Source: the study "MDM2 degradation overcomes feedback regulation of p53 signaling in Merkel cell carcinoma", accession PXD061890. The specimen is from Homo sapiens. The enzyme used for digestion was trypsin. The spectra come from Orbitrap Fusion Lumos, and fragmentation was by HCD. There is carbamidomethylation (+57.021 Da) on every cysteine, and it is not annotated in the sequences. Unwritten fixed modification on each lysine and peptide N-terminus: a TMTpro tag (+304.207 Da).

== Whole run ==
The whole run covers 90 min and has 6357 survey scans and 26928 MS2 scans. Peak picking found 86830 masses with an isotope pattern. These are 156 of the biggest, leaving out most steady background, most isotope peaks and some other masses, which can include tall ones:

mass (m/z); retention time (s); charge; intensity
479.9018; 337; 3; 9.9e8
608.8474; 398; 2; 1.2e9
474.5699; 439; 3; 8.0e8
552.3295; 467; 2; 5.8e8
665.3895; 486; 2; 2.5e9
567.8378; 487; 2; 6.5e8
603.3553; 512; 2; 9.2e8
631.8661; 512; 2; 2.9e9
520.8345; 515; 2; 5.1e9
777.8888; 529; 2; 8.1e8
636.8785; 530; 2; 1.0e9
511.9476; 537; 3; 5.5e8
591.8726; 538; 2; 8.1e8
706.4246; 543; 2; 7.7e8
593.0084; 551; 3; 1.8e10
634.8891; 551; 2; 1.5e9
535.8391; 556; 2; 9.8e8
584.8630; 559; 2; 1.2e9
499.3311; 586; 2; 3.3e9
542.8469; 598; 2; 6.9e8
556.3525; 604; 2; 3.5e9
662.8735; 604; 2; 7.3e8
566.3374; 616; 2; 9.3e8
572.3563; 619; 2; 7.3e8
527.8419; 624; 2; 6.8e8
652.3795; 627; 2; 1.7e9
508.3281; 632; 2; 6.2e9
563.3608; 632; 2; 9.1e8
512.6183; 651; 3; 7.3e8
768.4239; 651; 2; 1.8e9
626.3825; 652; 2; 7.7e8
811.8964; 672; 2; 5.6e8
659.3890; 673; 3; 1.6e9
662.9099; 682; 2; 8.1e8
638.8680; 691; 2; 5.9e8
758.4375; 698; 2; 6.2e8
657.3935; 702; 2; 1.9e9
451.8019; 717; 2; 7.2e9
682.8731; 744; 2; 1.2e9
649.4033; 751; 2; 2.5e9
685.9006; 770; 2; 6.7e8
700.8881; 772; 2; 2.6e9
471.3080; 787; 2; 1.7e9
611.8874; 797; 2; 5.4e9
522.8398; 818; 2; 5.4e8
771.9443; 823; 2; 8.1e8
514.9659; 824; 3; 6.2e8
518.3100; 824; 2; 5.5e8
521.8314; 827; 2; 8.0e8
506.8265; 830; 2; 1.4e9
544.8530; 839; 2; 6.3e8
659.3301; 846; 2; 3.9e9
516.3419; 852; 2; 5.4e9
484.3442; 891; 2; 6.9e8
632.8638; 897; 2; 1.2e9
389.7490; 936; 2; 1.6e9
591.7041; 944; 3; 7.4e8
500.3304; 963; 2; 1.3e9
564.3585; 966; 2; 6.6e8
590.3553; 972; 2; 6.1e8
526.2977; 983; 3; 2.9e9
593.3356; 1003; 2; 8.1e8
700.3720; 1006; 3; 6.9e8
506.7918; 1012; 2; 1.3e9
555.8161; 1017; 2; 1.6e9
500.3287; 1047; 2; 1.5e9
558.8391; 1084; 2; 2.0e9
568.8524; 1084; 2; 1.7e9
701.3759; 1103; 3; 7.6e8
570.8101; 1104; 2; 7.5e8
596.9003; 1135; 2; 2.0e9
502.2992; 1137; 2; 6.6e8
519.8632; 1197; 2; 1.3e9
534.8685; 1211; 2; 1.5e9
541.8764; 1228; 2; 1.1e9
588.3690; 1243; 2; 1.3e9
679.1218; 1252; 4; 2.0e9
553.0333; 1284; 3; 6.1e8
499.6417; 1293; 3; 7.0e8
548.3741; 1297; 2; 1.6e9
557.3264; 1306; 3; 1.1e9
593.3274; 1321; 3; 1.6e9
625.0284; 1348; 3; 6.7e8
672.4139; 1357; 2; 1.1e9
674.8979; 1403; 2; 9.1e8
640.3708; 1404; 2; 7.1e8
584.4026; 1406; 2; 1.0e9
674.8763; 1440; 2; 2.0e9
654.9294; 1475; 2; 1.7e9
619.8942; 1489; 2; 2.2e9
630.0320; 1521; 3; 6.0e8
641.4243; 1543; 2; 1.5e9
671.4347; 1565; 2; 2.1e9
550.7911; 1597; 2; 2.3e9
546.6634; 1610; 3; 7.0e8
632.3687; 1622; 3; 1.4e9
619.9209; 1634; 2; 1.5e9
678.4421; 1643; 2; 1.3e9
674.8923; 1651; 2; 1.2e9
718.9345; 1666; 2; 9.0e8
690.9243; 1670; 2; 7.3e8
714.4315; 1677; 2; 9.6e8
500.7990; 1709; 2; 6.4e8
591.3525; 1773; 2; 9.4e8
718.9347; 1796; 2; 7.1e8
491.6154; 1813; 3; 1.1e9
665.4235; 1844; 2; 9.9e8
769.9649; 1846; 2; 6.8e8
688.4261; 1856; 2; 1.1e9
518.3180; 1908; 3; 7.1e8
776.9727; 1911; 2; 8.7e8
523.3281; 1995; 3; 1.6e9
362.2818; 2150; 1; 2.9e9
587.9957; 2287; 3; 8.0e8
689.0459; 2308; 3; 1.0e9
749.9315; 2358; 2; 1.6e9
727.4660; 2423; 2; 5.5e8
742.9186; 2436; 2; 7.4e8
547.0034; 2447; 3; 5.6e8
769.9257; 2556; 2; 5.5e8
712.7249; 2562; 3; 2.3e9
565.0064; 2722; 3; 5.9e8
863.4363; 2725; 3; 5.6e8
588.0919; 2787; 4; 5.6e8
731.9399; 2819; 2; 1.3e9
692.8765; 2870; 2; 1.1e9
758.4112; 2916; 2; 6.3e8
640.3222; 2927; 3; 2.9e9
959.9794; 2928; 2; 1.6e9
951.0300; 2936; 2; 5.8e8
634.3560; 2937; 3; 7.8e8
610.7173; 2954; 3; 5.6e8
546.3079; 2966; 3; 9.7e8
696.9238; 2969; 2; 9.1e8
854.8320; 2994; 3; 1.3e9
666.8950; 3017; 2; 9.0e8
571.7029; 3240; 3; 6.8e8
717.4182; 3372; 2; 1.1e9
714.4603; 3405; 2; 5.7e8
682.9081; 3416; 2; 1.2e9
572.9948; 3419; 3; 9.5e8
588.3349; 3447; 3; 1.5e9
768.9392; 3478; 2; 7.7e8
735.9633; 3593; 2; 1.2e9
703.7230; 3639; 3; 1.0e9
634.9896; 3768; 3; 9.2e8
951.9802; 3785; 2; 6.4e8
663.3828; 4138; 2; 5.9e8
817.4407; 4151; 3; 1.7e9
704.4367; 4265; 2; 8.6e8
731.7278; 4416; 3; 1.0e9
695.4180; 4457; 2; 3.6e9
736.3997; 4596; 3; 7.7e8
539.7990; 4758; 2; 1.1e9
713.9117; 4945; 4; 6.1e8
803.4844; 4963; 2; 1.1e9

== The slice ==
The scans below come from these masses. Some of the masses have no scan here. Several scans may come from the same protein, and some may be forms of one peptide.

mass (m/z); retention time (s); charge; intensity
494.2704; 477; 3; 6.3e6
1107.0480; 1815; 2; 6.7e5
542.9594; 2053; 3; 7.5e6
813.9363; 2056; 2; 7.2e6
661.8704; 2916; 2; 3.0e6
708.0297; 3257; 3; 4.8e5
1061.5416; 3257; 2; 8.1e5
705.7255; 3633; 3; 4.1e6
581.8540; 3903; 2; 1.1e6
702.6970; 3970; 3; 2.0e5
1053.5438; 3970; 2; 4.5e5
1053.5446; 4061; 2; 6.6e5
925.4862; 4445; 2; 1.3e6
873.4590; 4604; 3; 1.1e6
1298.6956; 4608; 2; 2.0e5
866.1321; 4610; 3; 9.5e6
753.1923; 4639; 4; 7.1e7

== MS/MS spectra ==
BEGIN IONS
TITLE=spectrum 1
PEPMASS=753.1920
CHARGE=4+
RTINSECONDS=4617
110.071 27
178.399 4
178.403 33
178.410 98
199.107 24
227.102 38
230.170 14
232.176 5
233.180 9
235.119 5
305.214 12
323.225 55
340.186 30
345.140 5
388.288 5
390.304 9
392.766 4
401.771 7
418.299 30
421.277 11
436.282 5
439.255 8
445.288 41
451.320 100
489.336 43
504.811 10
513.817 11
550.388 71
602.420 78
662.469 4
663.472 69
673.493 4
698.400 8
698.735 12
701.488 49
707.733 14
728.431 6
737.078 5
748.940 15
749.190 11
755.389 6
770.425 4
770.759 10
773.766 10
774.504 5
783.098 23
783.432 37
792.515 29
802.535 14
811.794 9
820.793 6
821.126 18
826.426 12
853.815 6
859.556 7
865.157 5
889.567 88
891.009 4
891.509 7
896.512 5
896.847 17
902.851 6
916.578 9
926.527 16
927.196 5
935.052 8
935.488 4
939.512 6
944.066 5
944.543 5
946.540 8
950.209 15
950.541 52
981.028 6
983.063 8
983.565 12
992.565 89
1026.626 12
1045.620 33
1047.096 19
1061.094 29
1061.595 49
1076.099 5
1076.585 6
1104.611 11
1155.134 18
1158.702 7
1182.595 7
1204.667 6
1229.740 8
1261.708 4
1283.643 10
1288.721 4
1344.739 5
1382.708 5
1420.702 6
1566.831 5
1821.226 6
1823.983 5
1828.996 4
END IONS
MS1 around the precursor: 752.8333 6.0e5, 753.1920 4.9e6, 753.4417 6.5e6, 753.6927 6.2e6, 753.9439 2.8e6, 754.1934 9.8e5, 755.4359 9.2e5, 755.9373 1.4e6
Peptide candidates:
1. LALVTGAS[+79.9663]GGIGAAVARALVQQGLK: 40%
Identified fragments:
m/z 451.320: y1
m/z 1076.099: y19++
m/z 1104.611: y20++
m/z 1155.134: y21++
m/z 770.425: y21+++
m/z 1204.667: y22++
m/z 418.299: b1
m/z 489.336: b2
m/z 602.420: b3
m/z 701.488: b4
m/z 802.535: b5
m/z 859.556: b6
m/z 390.304: a1
m/z 673.493: a4
m/z 748.940: parent-NH3++++
m/z 305.214: cleaved tag
m/z 749.190: parent-NH3++++ M+1
m/z 770.759: y21+++ M+1

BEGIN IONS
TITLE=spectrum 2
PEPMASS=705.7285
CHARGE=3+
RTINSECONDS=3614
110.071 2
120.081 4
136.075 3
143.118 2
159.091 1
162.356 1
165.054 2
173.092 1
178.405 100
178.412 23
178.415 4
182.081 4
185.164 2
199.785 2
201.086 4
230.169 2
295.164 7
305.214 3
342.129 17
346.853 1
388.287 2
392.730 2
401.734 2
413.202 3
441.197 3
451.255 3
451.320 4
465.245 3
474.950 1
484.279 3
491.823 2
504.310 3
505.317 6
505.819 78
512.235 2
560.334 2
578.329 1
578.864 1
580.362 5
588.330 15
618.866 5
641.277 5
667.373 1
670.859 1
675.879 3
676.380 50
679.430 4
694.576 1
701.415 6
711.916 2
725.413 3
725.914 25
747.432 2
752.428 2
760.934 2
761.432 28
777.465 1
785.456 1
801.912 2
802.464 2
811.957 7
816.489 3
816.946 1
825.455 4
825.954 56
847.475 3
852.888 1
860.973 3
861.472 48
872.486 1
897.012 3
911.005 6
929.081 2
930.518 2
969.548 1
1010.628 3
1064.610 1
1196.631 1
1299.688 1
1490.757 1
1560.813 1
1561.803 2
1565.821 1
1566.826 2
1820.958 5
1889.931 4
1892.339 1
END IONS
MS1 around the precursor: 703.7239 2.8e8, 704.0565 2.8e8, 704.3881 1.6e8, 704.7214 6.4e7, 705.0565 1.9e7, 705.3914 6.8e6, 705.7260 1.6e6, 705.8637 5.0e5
Peptide candidates:
1. CLKPEDVAEAVIY: 99%
Identified fragments:
m/z 182.081: y1
m/z 295.164: y2
m/z 465.245: b1
m/z 578.329: b2
m/z 1010.628: b3
m/z 505.819: b3++
m/z 618.866: b5++
m/z 676.380: b6++
m/z 725.914: b7++
m/z 761.432: b8++
m/z 825.954: b9++
m/z 861.472: b10++
m/z 911.005: b11++
m/z 667.373: b6-H2O++
m/z 752.428: b8-H2O++
m/z 816.946: b9-H2O++
m/z 173.092: internal-AE-CO
m/z 201.086: internal-AE
m/z 342.129: internal-PED
m/z 441.197: internal-PEDV
m/z 512.235: internal-PEDVA
m/z 641.277: internal-PEDVAE
m/z 136.075: immonium Y
m/z 305.214: cleaved tag

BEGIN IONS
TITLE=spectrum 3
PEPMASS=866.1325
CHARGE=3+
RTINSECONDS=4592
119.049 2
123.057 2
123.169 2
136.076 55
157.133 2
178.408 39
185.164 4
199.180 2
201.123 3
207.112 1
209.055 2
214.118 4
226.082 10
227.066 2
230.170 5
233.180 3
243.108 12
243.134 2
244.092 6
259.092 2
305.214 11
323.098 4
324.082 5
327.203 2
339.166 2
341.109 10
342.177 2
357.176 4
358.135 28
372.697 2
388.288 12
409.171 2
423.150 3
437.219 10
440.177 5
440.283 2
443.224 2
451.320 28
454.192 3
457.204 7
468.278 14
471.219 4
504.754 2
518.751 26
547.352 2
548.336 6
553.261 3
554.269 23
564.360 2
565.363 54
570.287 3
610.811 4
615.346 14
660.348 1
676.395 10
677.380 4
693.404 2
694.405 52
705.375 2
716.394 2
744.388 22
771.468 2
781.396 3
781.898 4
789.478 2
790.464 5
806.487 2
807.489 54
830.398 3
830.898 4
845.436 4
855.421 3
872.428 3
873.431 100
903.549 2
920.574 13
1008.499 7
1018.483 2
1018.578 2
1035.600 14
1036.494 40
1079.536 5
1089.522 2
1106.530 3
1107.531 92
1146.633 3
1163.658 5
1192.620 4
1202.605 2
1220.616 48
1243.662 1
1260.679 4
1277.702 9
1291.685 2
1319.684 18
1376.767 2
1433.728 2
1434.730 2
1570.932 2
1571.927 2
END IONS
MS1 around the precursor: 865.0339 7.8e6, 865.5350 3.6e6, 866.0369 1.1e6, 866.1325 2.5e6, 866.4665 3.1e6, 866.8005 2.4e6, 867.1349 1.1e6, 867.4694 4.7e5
Peptide candidates:
1. YFEEYALVNQDILENK: 99%
Identified fragments:
m/z 451.320: y1
m/z 565.363: y2
m/z 694.405: y3
m/z 807.489: y4
m/z 920.574: y5
m/z 1035.600: y6
m/z 1163.658: y7
m/z 1277.702: y8
m/z 1376.767: y9
m/z 468.278: b1
m/z 615.346: b2
m/z 744.388: b3
m/z 873.431: b4
m/z 1036.494: b5
m/z 1107.531: b6
m/z 1220.616: b7
m/z 1319.684: b8
m/z 1433.728: b9
m/z 547.352: y2-H2O
m/z 548.336: y2-NH3
m/z 676.395: y3-H2O
m/z 677.380: y3-NH3
m/z 789.478: y4-H2O
m/z 790.464: y4-NH3
m/z 903.549: y5-NH3
m/z 1018.578: y6-NH3
m/z 1146.633: y7-NH3
m/z 1260.679: y8-NH3
m/z 855.421: b4-H2O
m/z 1018.483: b5-H2O
m/z 1089.522: b6-H2O
m/z 1202.605: b7-H2O
m/z 440.283: a1
m/z 716.394: a3
m/z 845.436: a4
m/z 1008.499: a5
m/z 1079.536: a6
m/z 1192.620: a7
m/z 1291.685: a8
m/z 214.118: internal-VN
m/z 243.108: internal-NQ
m/z 243.134: internal-LE
m/z 244.092: internal-QD
m/z 259.092: internal-EE
m/z 327.203: internal-LVN
m/z 342.177: internal-VNQ
m/z 357.176: internal-QDI
m/z 358.135: internal-NQD
m/z 457.204: internal-VNQD
m/z 471.219: internal-NQDI
m/z 136.076: immonium Y
m/z 305.214: cleaved tag
m/z 1434.730: b9 M+1

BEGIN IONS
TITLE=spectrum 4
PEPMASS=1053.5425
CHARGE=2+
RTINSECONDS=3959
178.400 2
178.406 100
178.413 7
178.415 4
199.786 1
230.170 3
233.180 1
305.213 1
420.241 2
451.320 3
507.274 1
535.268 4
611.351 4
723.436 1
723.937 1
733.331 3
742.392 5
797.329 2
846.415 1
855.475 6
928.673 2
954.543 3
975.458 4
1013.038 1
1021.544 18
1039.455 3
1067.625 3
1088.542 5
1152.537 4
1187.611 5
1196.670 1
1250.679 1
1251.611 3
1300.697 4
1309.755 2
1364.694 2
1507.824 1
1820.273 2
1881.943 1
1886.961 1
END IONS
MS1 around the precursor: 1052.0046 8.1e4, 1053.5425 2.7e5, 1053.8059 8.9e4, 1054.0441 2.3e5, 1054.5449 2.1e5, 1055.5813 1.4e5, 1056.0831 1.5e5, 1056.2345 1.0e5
Peptide candidates:
1. DDM[+15.9949]DLELVLMCK: 99%
Identified fragments:
m/z 451.320: y1
m/z 611.351: y2
m/z 742.392: y3
m/z 855.475: y4
m/z 954.543: y5
m/z 1067.625: y6
m/z 1196.670: y7
m/z 1309.755: y8
m/z 420.241: b1
m/z 535.268: b2
m/z 797.329: b4
m/z 1039.455: b6
m/z 1152.537: b7
m/z 1251.611: b8
m/z 1364.694: b9
m/z 1507.824: y10-CH4SO
m/z 733.331: b4-CH4SO
m/z 846.415: b5-CH4SO
m/z 975.458: b6-CH4SO
m/z 1088.542: b7-CH4SO
m/z 1187.611: b8-CH4SO
m/z 1300.697: b9-CH4SO
m/z 507.274: a2
m/z 1021.544: parent-CH4SO++
m/z 305.213: cleaved tag

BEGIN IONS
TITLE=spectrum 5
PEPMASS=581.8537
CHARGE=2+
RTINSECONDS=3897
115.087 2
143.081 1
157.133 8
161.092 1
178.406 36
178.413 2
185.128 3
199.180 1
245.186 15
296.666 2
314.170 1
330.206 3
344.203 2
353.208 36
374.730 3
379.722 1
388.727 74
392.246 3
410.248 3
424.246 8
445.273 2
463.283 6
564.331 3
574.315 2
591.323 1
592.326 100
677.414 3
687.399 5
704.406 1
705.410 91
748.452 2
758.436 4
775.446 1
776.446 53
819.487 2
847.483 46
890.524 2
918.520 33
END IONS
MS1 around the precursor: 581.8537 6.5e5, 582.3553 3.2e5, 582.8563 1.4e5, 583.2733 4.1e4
Peptide candidates: unidentified

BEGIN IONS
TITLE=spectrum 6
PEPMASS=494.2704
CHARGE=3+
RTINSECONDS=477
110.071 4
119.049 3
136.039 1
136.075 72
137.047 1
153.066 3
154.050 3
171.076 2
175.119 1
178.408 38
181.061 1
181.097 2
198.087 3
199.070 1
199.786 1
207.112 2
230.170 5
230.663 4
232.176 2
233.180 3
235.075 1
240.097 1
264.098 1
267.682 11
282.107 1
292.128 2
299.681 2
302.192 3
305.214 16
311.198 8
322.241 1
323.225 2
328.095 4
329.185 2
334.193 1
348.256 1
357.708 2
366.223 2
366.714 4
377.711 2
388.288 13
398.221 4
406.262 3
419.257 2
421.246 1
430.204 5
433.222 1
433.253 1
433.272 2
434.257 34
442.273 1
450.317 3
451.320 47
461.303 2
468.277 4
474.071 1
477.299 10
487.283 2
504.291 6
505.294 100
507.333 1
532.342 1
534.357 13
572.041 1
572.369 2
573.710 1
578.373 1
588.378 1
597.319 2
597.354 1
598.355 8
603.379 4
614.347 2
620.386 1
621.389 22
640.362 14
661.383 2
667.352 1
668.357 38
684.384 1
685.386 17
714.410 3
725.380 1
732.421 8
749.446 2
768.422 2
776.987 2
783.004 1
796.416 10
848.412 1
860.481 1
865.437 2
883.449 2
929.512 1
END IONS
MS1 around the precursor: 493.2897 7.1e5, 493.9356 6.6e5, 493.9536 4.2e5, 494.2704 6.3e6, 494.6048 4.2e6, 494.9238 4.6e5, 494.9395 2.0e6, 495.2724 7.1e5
Peptide candidates:
1. EAYQSM[+15.9949]K: 99%
Identified fragments:
m/z 451.320: y1
m/z 598.355: y2
m/z 299.681: y2++
m/z 685.386: y3
m/z 434.257: b1
m/z 505.294: b2
m/z 668.357: b3
m/z 796.416: b4
m/z 883.449: b5
m/z 534.357: y2-CH4SO
m/z 267.682: y2-CH4SO++
m/z 621.389: y3-CH4SO
m/z 334.193: y3-H2O++
m/z 749.446: y4-CH4SO
m/z 398.221: y4-H2O++
m/z 487.283: b2-H2O
m/z 865.437: b5-H2O
m/z 406.262: a1
m/z 477.299: a2
m/z 640.362: a3
m/z 768.422: a4
m/z 235.075: internal-SM[+15.9949]
m/z 292.128: internal-YQ
m/z 136.075: immonium Y
m/z 305.214: cleaved tag

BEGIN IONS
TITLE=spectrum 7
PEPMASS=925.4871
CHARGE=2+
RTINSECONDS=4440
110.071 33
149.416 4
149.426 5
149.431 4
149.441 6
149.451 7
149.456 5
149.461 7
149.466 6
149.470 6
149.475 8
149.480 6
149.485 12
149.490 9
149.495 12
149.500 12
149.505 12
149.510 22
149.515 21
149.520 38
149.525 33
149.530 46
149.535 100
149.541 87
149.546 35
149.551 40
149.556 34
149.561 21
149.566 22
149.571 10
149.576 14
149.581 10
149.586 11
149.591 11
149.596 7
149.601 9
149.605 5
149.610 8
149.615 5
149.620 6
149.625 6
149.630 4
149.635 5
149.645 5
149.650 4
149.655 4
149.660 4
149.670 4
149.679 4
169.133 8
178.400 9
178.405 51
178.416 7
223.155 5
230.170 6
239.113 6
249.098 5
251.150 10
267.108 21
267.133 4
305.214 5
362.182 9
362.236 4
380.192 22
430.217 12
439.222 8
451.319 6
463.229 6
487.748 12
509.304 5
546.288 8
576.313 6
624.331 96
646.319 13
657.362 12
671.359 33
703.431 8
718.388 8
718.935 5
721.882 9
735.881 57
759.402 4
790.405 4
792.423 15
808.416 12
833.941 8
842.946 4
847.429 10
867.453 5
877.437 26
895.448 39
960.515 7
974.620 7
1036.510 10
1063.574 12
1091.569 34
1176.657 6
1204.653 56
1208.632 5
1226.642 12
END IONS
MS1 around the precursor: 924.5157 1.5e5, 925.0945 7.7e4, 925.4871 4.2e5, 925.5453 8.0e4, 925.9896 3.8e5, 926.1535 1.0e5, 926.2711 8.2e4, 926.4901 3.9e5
Peptide candidates:
1. GFDPSSPVLHELTF: 99%
Identified fragments:
m/z 267.133: y2
m/z 646.319: y5
m/z 759.402: y6
m/z 1226.642: y11
m/z 362.236: b1
m/z 509.304: b2
m/z 624.331: b3
m/z 808.416: b5
m/z 895.448: b6
m/z 1091.569: b8
m/z 1204.653: b9
m/z 671.359: b10++
m/z 735.881: b11++
m/z 792.423: b12++
m/z 842.946: b13++
m/z 1208.632: y11-H2O
m/z 790.405: b5-H2O
m/z 877.437: b6-H2O
m/z 833.941: b13-H2O++
m/z 867.453: a6
m/z 1063.574: a8
m/z 1176.657: a9
m/z 362.182: internal-LHE-H2O
m/z 380.192: internal-LHE
m/z 576.313: internal-PVLHE
m/z 110.071: immonium H
m/z 305.214: cleaved tag

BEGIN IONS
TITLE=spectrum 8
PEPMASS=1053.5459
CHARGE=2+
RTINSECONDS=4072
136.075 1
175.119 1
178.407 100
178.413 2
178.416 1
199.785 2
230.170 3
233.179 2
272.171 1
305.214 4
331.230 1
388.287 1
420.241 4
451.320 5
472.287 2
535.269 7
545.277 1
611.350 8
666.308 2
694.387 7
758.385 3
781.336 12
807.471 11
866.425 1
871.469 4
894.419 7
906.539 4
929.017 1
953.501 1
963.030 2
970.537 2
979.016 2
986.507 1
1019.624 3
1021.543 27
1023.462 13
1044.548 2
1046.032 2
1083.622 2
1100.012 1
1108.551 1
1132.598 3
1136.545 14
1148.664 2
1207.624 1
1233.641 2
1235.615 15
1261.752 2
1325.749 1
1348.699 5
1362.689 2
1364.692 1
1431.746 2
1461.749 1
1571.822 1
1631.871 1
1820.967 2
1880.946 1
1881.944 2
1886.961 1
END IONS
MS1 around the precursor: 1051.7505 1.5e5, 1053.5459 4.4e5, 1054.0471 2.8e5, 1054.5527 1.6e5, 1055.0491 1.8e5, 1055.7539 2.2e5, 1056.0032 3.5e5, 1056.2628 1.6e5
The same precursor as scan 4, but 2 min later. A modification may sit on another residue here, which would move the fragments between the two sites. The peaks in common include scan 4's b1, b2, y1 and y2.
Peptide candidates:
1. DDMDLELVLM[+15.9949]CK: 99%
Identified fragments:
m/z 451.320: y1
m/z 611.350: y2
m/z 758.385: y3
m/z 871.469: y4
m/z 970.537: y5
m/z 1083.622: y6
m/z 1325.749: y8
m/z 1571.822: y10
m/z 420.241: b1
m/z 535.269: b2
m/z 666.308: b3
m/z 781.336: b4
m/z 894.419: b5
m/z 1023.462: b6
m/z 1136.545: b7
m/z 1235.615: b8
m/z 1348.699: b9
m/z 694.387: y3-CH4SO
m/z 807.471: y4-CH4SO
m/z 906.539: y5-CH4SO
m/z 1019.624: y6-CH4SO
m/z 1148.664: y7-CH4SO
m/z 1261.752: y8-CH4SO
m/z 866.425: a5
m/z 1108.551: a7
m/z 1207.624: a8
m/z 1021.543: parent-CH4SO++
m/z 305.214: cleaved tag

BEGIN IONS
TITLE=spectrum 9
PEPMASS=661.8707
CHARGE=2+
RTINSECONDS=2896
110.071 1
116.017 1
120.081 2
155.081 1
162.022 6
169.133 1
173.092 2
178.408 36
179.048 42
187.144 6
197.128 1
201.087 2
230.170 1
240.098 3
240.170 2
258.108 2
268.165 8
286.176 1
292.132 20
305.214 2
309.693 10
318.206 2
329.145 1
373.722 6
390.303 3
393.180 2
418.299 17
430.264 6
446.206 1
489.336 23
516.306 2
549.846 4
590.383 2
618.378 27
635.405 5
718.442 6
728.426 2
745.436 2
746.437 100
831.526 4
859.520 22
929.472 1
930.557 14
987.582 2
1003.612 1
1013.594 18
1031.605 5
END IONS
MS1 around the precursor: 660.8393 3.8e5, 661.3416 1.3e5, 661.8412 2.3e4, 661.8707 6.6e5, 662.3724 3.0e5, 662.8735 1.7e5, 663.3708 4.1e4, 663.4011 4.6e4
Peptide candidates:
1. LAEQIATLC: 99%
Identified fragments:
m/z 179.048: y1
m/z 292.132: y2
m/z 393.180: y3
m/z 418.299: b1
m/z 489.336: b2
m/z 618.378: b3
m/z 746.437: b4
m/z 859.520: b5
m/z 930.557: b6
m/z 1031.605: b7
m/z 446.206: y4-H2O
m/z 728.426: b4-H2O
m/z 1013.594: b7-H2O
m/z 390.303: a1
m/z 590.383: a3
m/z 718.442: a4
m/z 831.526: a5
m/z 1003.612: a7
m/z 155.081: internal-AT-H2O
m/z 173.092: internal-AT
m/z 201.087: internal-AE
m/z 240.098: internal-EQ-H2O
m/z 258.108: internal-EQ
m/z 268.165: internal-IAT-H2O
m/z 286.176: internal-IAT
m/z 329.145: internal-AEQ
m/z 305.214: cleaved tag

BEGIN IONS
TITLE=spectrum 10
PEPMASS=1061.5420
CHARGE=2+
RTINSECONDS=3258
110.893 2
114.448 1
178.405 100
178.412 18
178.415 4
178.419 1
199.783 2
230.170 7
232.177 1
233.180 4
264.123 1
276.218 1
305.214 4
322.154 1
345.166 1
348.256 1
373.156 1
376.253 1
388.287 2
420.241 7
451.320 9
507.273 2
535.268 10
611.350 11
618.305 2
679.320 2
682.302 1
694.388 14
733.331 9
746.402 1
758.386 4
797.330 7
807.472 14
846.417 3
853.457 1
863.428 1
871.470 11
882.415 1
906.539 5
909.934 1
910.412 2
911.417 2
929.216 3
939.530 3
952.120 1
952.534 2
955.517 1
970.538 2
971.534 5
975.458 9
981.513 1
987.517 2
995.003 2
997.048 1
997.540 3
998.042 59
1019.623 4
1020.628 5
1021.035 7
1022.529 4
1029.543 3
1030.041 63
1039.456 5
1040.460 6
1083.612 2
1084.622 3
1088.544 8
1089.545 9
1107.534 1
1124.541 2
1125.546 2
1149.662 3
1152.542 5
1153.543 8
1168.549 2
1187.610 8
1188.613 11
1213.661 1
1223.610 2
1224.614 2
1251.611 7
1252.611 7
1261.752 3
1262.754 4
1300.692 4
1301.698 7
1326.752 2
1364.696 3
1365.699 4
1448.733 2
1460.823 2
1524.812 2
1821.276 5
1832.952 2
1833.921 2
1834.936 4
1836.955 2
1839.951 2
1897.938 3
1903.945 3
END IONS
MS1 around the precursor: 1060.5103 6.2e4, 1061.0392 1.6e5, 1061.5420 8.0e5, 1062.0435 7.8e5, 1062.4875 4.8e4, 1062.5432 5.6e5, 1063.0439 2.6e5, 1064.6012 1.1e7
Compared with scan 8, this peptide measures about 15.99 Da heavier. Recurring here: that scan's b1, b2, y1, y2, y3, y4, y5 and y6. Moved by the same mass: that scan's b3 to 682.302, b4 to 797.330, b5 to 910.412, b6 to 1039.456, b7 to 1152.542.
Peptide candidates:
1. DDM[+15.9949]DLELVLM[+15.9949]CK: 90%
Identified fragments:
m/z 451.320: y1
m/z 611.350: y2
m/z 758.386: y3
m/z 871.470: y4
m/z 970.538: y5
m/z 1083.612: y6
m/z 420.241: b1
m/z 535.268: b2
m/z 682.302: b3
m/z 797.330: b4
m/z 910.412: b5
m/z 1039.456: b6
m/z 1152.542: b7
m/z 1251.611: b8
m/z 1364.696: b9
m/z 694.388: y3-CH4SO
m/z 807.472: y4-CH4SO
m/z 853.457: y4-H2O
m/z 906.539: y5-CH4SO
m/z 1019.623: y6-CH4SO
m/z 1261.752: y8-CH4SO
m/z 618.305: b3-CH4SO
m/z 733.331: b4-CH4SO
m/z 846.417: b5-CH4SO
m/z 975.458: b6-CH4SO
m/z 1088.544: b7-CH4SO
m/z 1187.610: b8-CH4SO
m/z 1300.692: b9-CH4SO
m/z 507.273: a2
m/z 882.415: a5
m/z 1124.541: a7
m/z 1223.610: a8
m/z 1029.543: parent-CH4SO++
m/z 305.214: cleaved tag
m/z 1020.628: y6-CH4SO M+1
m/z 1040.460: b6 M+1
m/z 1084.622: y6 M+1
m/z 1089.545: b7-CH4SO M+1
m/z 1125.546: a7 M+1
m/z 1188.613: b8-CH4SO M+1
m/z 1224.614: a8 M+1
m/z 1252.611: b8 M+1
m/z 1262.754: y8-CH4SO M+1
m/z 1365.699: b9 M+1

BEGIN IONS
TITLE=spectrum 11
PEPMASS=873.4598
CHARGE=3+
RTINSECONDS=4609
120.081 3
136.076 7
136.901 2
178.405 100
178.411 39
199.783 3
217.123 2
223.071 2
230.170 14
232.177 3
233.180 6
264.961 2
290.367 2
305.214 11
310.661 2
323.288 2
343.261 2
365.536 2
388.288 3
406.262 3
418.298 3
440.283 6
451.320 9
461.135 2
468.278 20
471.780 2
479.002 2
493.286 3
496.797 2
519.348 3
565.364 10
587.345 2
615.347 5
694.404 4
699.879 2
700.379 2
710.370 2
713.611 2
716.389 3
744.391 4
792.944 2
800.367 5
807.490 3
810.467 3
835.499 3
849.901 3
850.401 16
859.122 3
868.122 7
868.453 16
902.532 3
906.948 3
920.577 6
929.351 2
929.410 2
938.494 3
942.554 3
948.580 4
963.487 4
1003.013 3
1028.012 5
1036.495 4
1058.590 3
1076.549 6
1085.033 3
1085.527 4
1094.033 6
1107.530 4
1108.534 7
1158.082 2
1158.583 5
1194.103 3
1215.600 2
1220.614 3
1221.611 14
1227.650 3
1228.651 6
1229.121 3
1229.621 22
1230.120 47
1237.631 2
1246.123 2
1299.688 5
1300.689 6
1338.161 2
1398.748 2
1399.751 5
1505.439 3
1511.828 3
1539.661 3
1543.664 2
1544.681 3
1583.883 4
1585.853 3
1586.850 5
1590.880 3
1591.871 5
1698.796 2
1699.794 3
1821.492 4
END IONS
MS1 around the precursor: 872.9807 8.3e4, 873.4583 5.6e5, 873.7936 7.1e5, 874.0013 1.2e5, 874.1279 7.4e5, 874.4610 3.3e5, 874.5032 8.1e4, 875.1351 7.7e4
Against scan 3, the neutral mass is about 21.98 Da heavier. Recurring here: that scan's b5, b6, b7, y1, y2, y3, y4 and y5. Moved by the same mass: scan 3's y8 to 1299.688, y9 to 1398.748.
Peptide candidates:
1. YFEEYALVNQDILENK with a sodium ion in place of a proton (+21.982 Da) (unlocalised): 90%
Identified fragments:
m/z 451.320: y1
m/z 565.364: y2
m/z 694.404: y3
m/z 807.490: y4
m/z 920.577: y5
m/z 1299.688: y8
m/z 1398.748: y9
m/z 699.879: y9++
m/z 1511.828: y10
m/z 468.278: b1
m/z 615.347: b2
m/z 744.391: b3
m/z 1036.495: b5
m/z 1107.530: b6
m/z 1220.614: b7
m/z 1698.796: b11
m/z 440.283: a1
m/z 587.345: a2
m/z 716.389: a3
m/z 120.081: immonium F
m/z 136.076: immonium Y
m/z 305.214: cleaved tag
m/z 700.379: y9++ M+1
m/z 1300.689: y8 M+1
m/z 1699.794: b11 M+1

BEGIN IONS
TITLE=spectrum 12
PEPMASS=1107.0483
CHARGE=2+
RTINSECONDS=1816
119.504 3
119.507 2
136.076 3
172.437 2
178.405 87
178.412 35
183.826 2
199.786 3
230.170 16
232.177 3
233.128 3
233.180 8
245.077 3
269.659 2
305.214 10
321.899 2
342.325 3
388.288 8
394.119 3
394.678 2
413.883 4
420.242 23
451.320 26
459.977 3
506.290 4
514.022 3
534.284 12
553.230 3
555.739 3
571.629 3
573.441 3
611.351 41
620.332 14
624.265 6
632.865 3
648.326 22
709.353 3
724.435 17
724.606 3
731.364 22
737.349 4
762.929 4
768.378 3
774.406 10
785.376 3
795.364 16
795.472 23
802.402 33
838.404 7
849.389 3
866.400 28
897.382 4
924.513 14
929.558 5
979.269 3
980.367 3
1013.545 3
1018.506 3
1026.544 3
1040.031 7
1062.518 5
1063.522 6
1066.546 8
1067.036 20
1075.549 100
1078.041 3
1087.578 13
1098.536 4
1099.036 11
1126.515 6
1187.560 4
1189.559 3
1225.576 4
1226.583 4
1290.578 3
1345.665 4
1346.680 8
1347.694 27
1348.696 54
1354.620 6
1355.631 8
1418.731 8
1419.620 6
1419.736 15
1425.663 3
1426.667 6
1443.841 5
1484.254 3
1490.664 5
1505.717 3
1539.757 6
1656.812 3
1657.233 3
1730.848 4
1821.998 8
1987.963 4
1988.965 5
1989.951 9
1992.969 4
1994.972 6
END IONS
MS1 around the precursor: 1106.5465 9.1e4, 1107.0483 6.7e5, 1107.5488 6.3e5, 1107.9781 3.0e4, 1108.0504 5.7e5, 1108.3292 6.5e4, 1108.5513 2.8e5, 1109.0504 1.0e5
Peptide candidates:
1. DNNM[+15.9949]APYYEALCK: 99%
Identified fragments:
m/z 451.320: y1
m/z 611.351: y2
m/z 724.435: y3
m/z 795.472: y4
m/z 924.513: y5
m/z 1087.578: y6
m/z 1347.694: y8
m/z 1418.731: y9
m/z 420.242: b1
m/z 534.284: b2
m/z 648.326: b3
m/z 795.364: b4
m/z 866.400: b5
m/z 1126.515: b7
m/z 731.364: b4-CH4SO
m/z 802.402: b5-CH4SO
m/z 1062.518: b7-CH4SO
m/z 1225.576: b8-CH4SO
m/z 1354.620: b9-CH4SO
m/z 1425.663: b10-CH4SO
m/z 506.290: a2
m/z 620.332: a3
m/z 838.404: a5
m/z 1098.536: parent-NH3++
m/z 553.230: internal-PYYE
m/z 624.265: internal-PYYEA
m/z 737.349: internal-PYYEAL
m/z 136.076: immonium Y
m/z 305.214: cleaved tag
m/z 1063.522: b7-CH4SO M+1
m/z 1226.583: b8-CH4SO M+1
m/z 1355.631: b9-CH4SO M+1

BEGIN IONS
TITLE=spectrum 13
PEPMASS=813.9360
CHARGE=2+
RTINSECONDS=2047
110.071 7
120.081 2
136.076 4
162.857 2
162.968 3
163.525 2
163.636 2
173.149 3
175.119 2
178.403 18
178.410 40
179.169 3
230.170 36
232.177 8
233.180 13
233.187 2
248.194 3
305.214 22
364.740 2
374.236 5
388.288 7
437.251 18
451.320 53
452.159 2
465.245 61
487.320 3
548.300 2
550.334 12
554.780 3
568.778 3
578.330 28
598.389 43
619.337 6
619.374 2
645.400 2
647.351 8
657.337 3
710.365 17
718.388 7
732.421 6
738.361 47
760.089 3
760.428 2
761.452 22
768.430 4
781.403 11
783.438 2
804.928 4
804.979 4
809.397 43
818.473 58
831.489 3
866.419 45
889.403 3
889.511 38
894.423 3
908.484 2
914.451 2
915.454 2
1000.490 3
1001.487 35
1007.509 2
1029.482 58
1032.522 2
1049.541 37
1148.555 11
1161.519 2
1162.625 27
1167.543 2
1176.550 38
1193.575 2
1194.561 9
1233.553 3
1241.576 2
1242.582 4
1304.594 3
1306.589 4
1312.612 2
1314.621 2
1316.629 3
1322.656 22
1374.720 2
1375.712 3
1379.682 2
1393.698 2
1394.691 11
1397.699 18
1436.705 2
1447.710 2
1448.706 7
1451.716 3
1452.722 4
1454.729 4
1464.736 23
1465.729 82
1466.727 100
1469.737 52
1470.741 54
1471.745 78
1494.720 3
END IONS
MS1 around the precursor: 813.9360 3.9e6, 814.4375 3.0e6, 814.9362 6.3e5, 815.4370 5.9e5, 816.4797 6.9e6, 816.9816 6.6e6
Peptide candidates:
1. CLCAGYFK: 99%
Identified fragments:
m/z 451.320: y1
m/z 598.389: y2
m/z 761.452: y3
m/z 818.473: y4
m/z 889.511: y5
m/z 1049.541: y6
m/z 1162.625: y7
m/z 465.245: b1
m/z 578.330: b2
m/z 738.361: b3
m/z 809.397: b4
m/z 866.419: b5
m/z 1029.482: b6
m/z 1176.550: b7
m/z 1032.522: y6-NH3
m/z 437.251: a1
m/z 550.334: a2
m/z 710.365: a3
m/z 781.403: a4
m/z 1001.487: a6
m/z 1148.555: a7
m/z 804.928: parent-H2O++
m/z 452.159: internal-CAGY
m/z 120.081: immonium F
m/z 136.076: immonium Y
m/z 305.214: cleaved tag

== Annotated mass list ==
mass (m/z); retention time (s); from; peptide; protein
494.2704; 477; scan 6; EAYQSM[+15.9949]K; DHRS11
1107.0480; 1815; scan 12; DNNM[+15.9949]APYYEALCK; PSMD6
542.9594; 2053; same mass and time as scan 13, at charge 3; CLCAGYFK; DHX40
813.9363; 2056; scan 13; CLCAGYFK; DHX40
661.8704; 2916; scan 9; LAEQIATLC; STXBP1
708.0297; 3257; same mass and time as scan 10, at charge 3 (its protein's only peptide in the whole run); DDM[+15.9949]DLELVLM[+15.9949]CK; STRBP (rests on one peptide)
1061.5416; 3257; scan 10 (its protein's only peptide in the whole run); DDM[+15.9949]DLELVLM[+15.9949]CK; STRBP (rests on one peptide)
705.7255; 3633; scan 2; CLKPEDVAEAVIY; DHRS11
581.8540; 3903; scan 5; not assigned; -
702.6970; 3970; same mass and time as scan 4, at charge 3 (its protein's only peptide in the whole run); DDM[+15.9949]DLELVLMCK; STRBP (rests on one peptide)
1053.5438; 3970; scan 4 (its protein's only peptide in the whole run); DDM[+15.9949]DLELVLMCK; STRBP (rests on one peptide)
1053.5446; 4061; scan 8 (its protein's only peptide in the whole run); DDMDLELVLM[+15.9949]CK; STRBP (rests on one peptide)
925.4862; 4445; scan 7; GFDPSSPVLHELTF; STXBP1
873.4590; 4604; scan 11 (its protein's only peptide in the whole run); YFEEYALVNQDILENK and a sodium ion in place of a proton (+21.982 Da), position not fixed by the fragments; PRIM1 (rests on one peptide)
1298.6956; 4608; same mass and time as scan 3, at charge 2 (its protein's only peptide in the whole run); YFEEYALVNQDILENK; PRIM1 (rests on one peptide)
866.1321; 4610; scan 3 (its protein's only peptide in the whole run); YFEEYALVNQDILENK; PRIM1 (rests on one peptide)
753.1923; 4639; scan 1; LALVTGAS[+79.9663]GGIGAAVARALVQQGLK (only a guess); DHRS11, if the peptide is right

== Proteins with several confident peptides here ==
- Scans 2 and 6: 2 peptides of Dehydrogenase/reductase SDR family member 11 (DHRS11, Q6UWP2). These scans cover residues 131-137 and 226-238 of its 260 residues. Scan 1 may belong here too.
- Scans 7 and 9: 2 peptides of Syntaxin-binding protein 1 (STXBP1, P61764). These scans cover residues 172-180 and 236-249 of its 594 residues.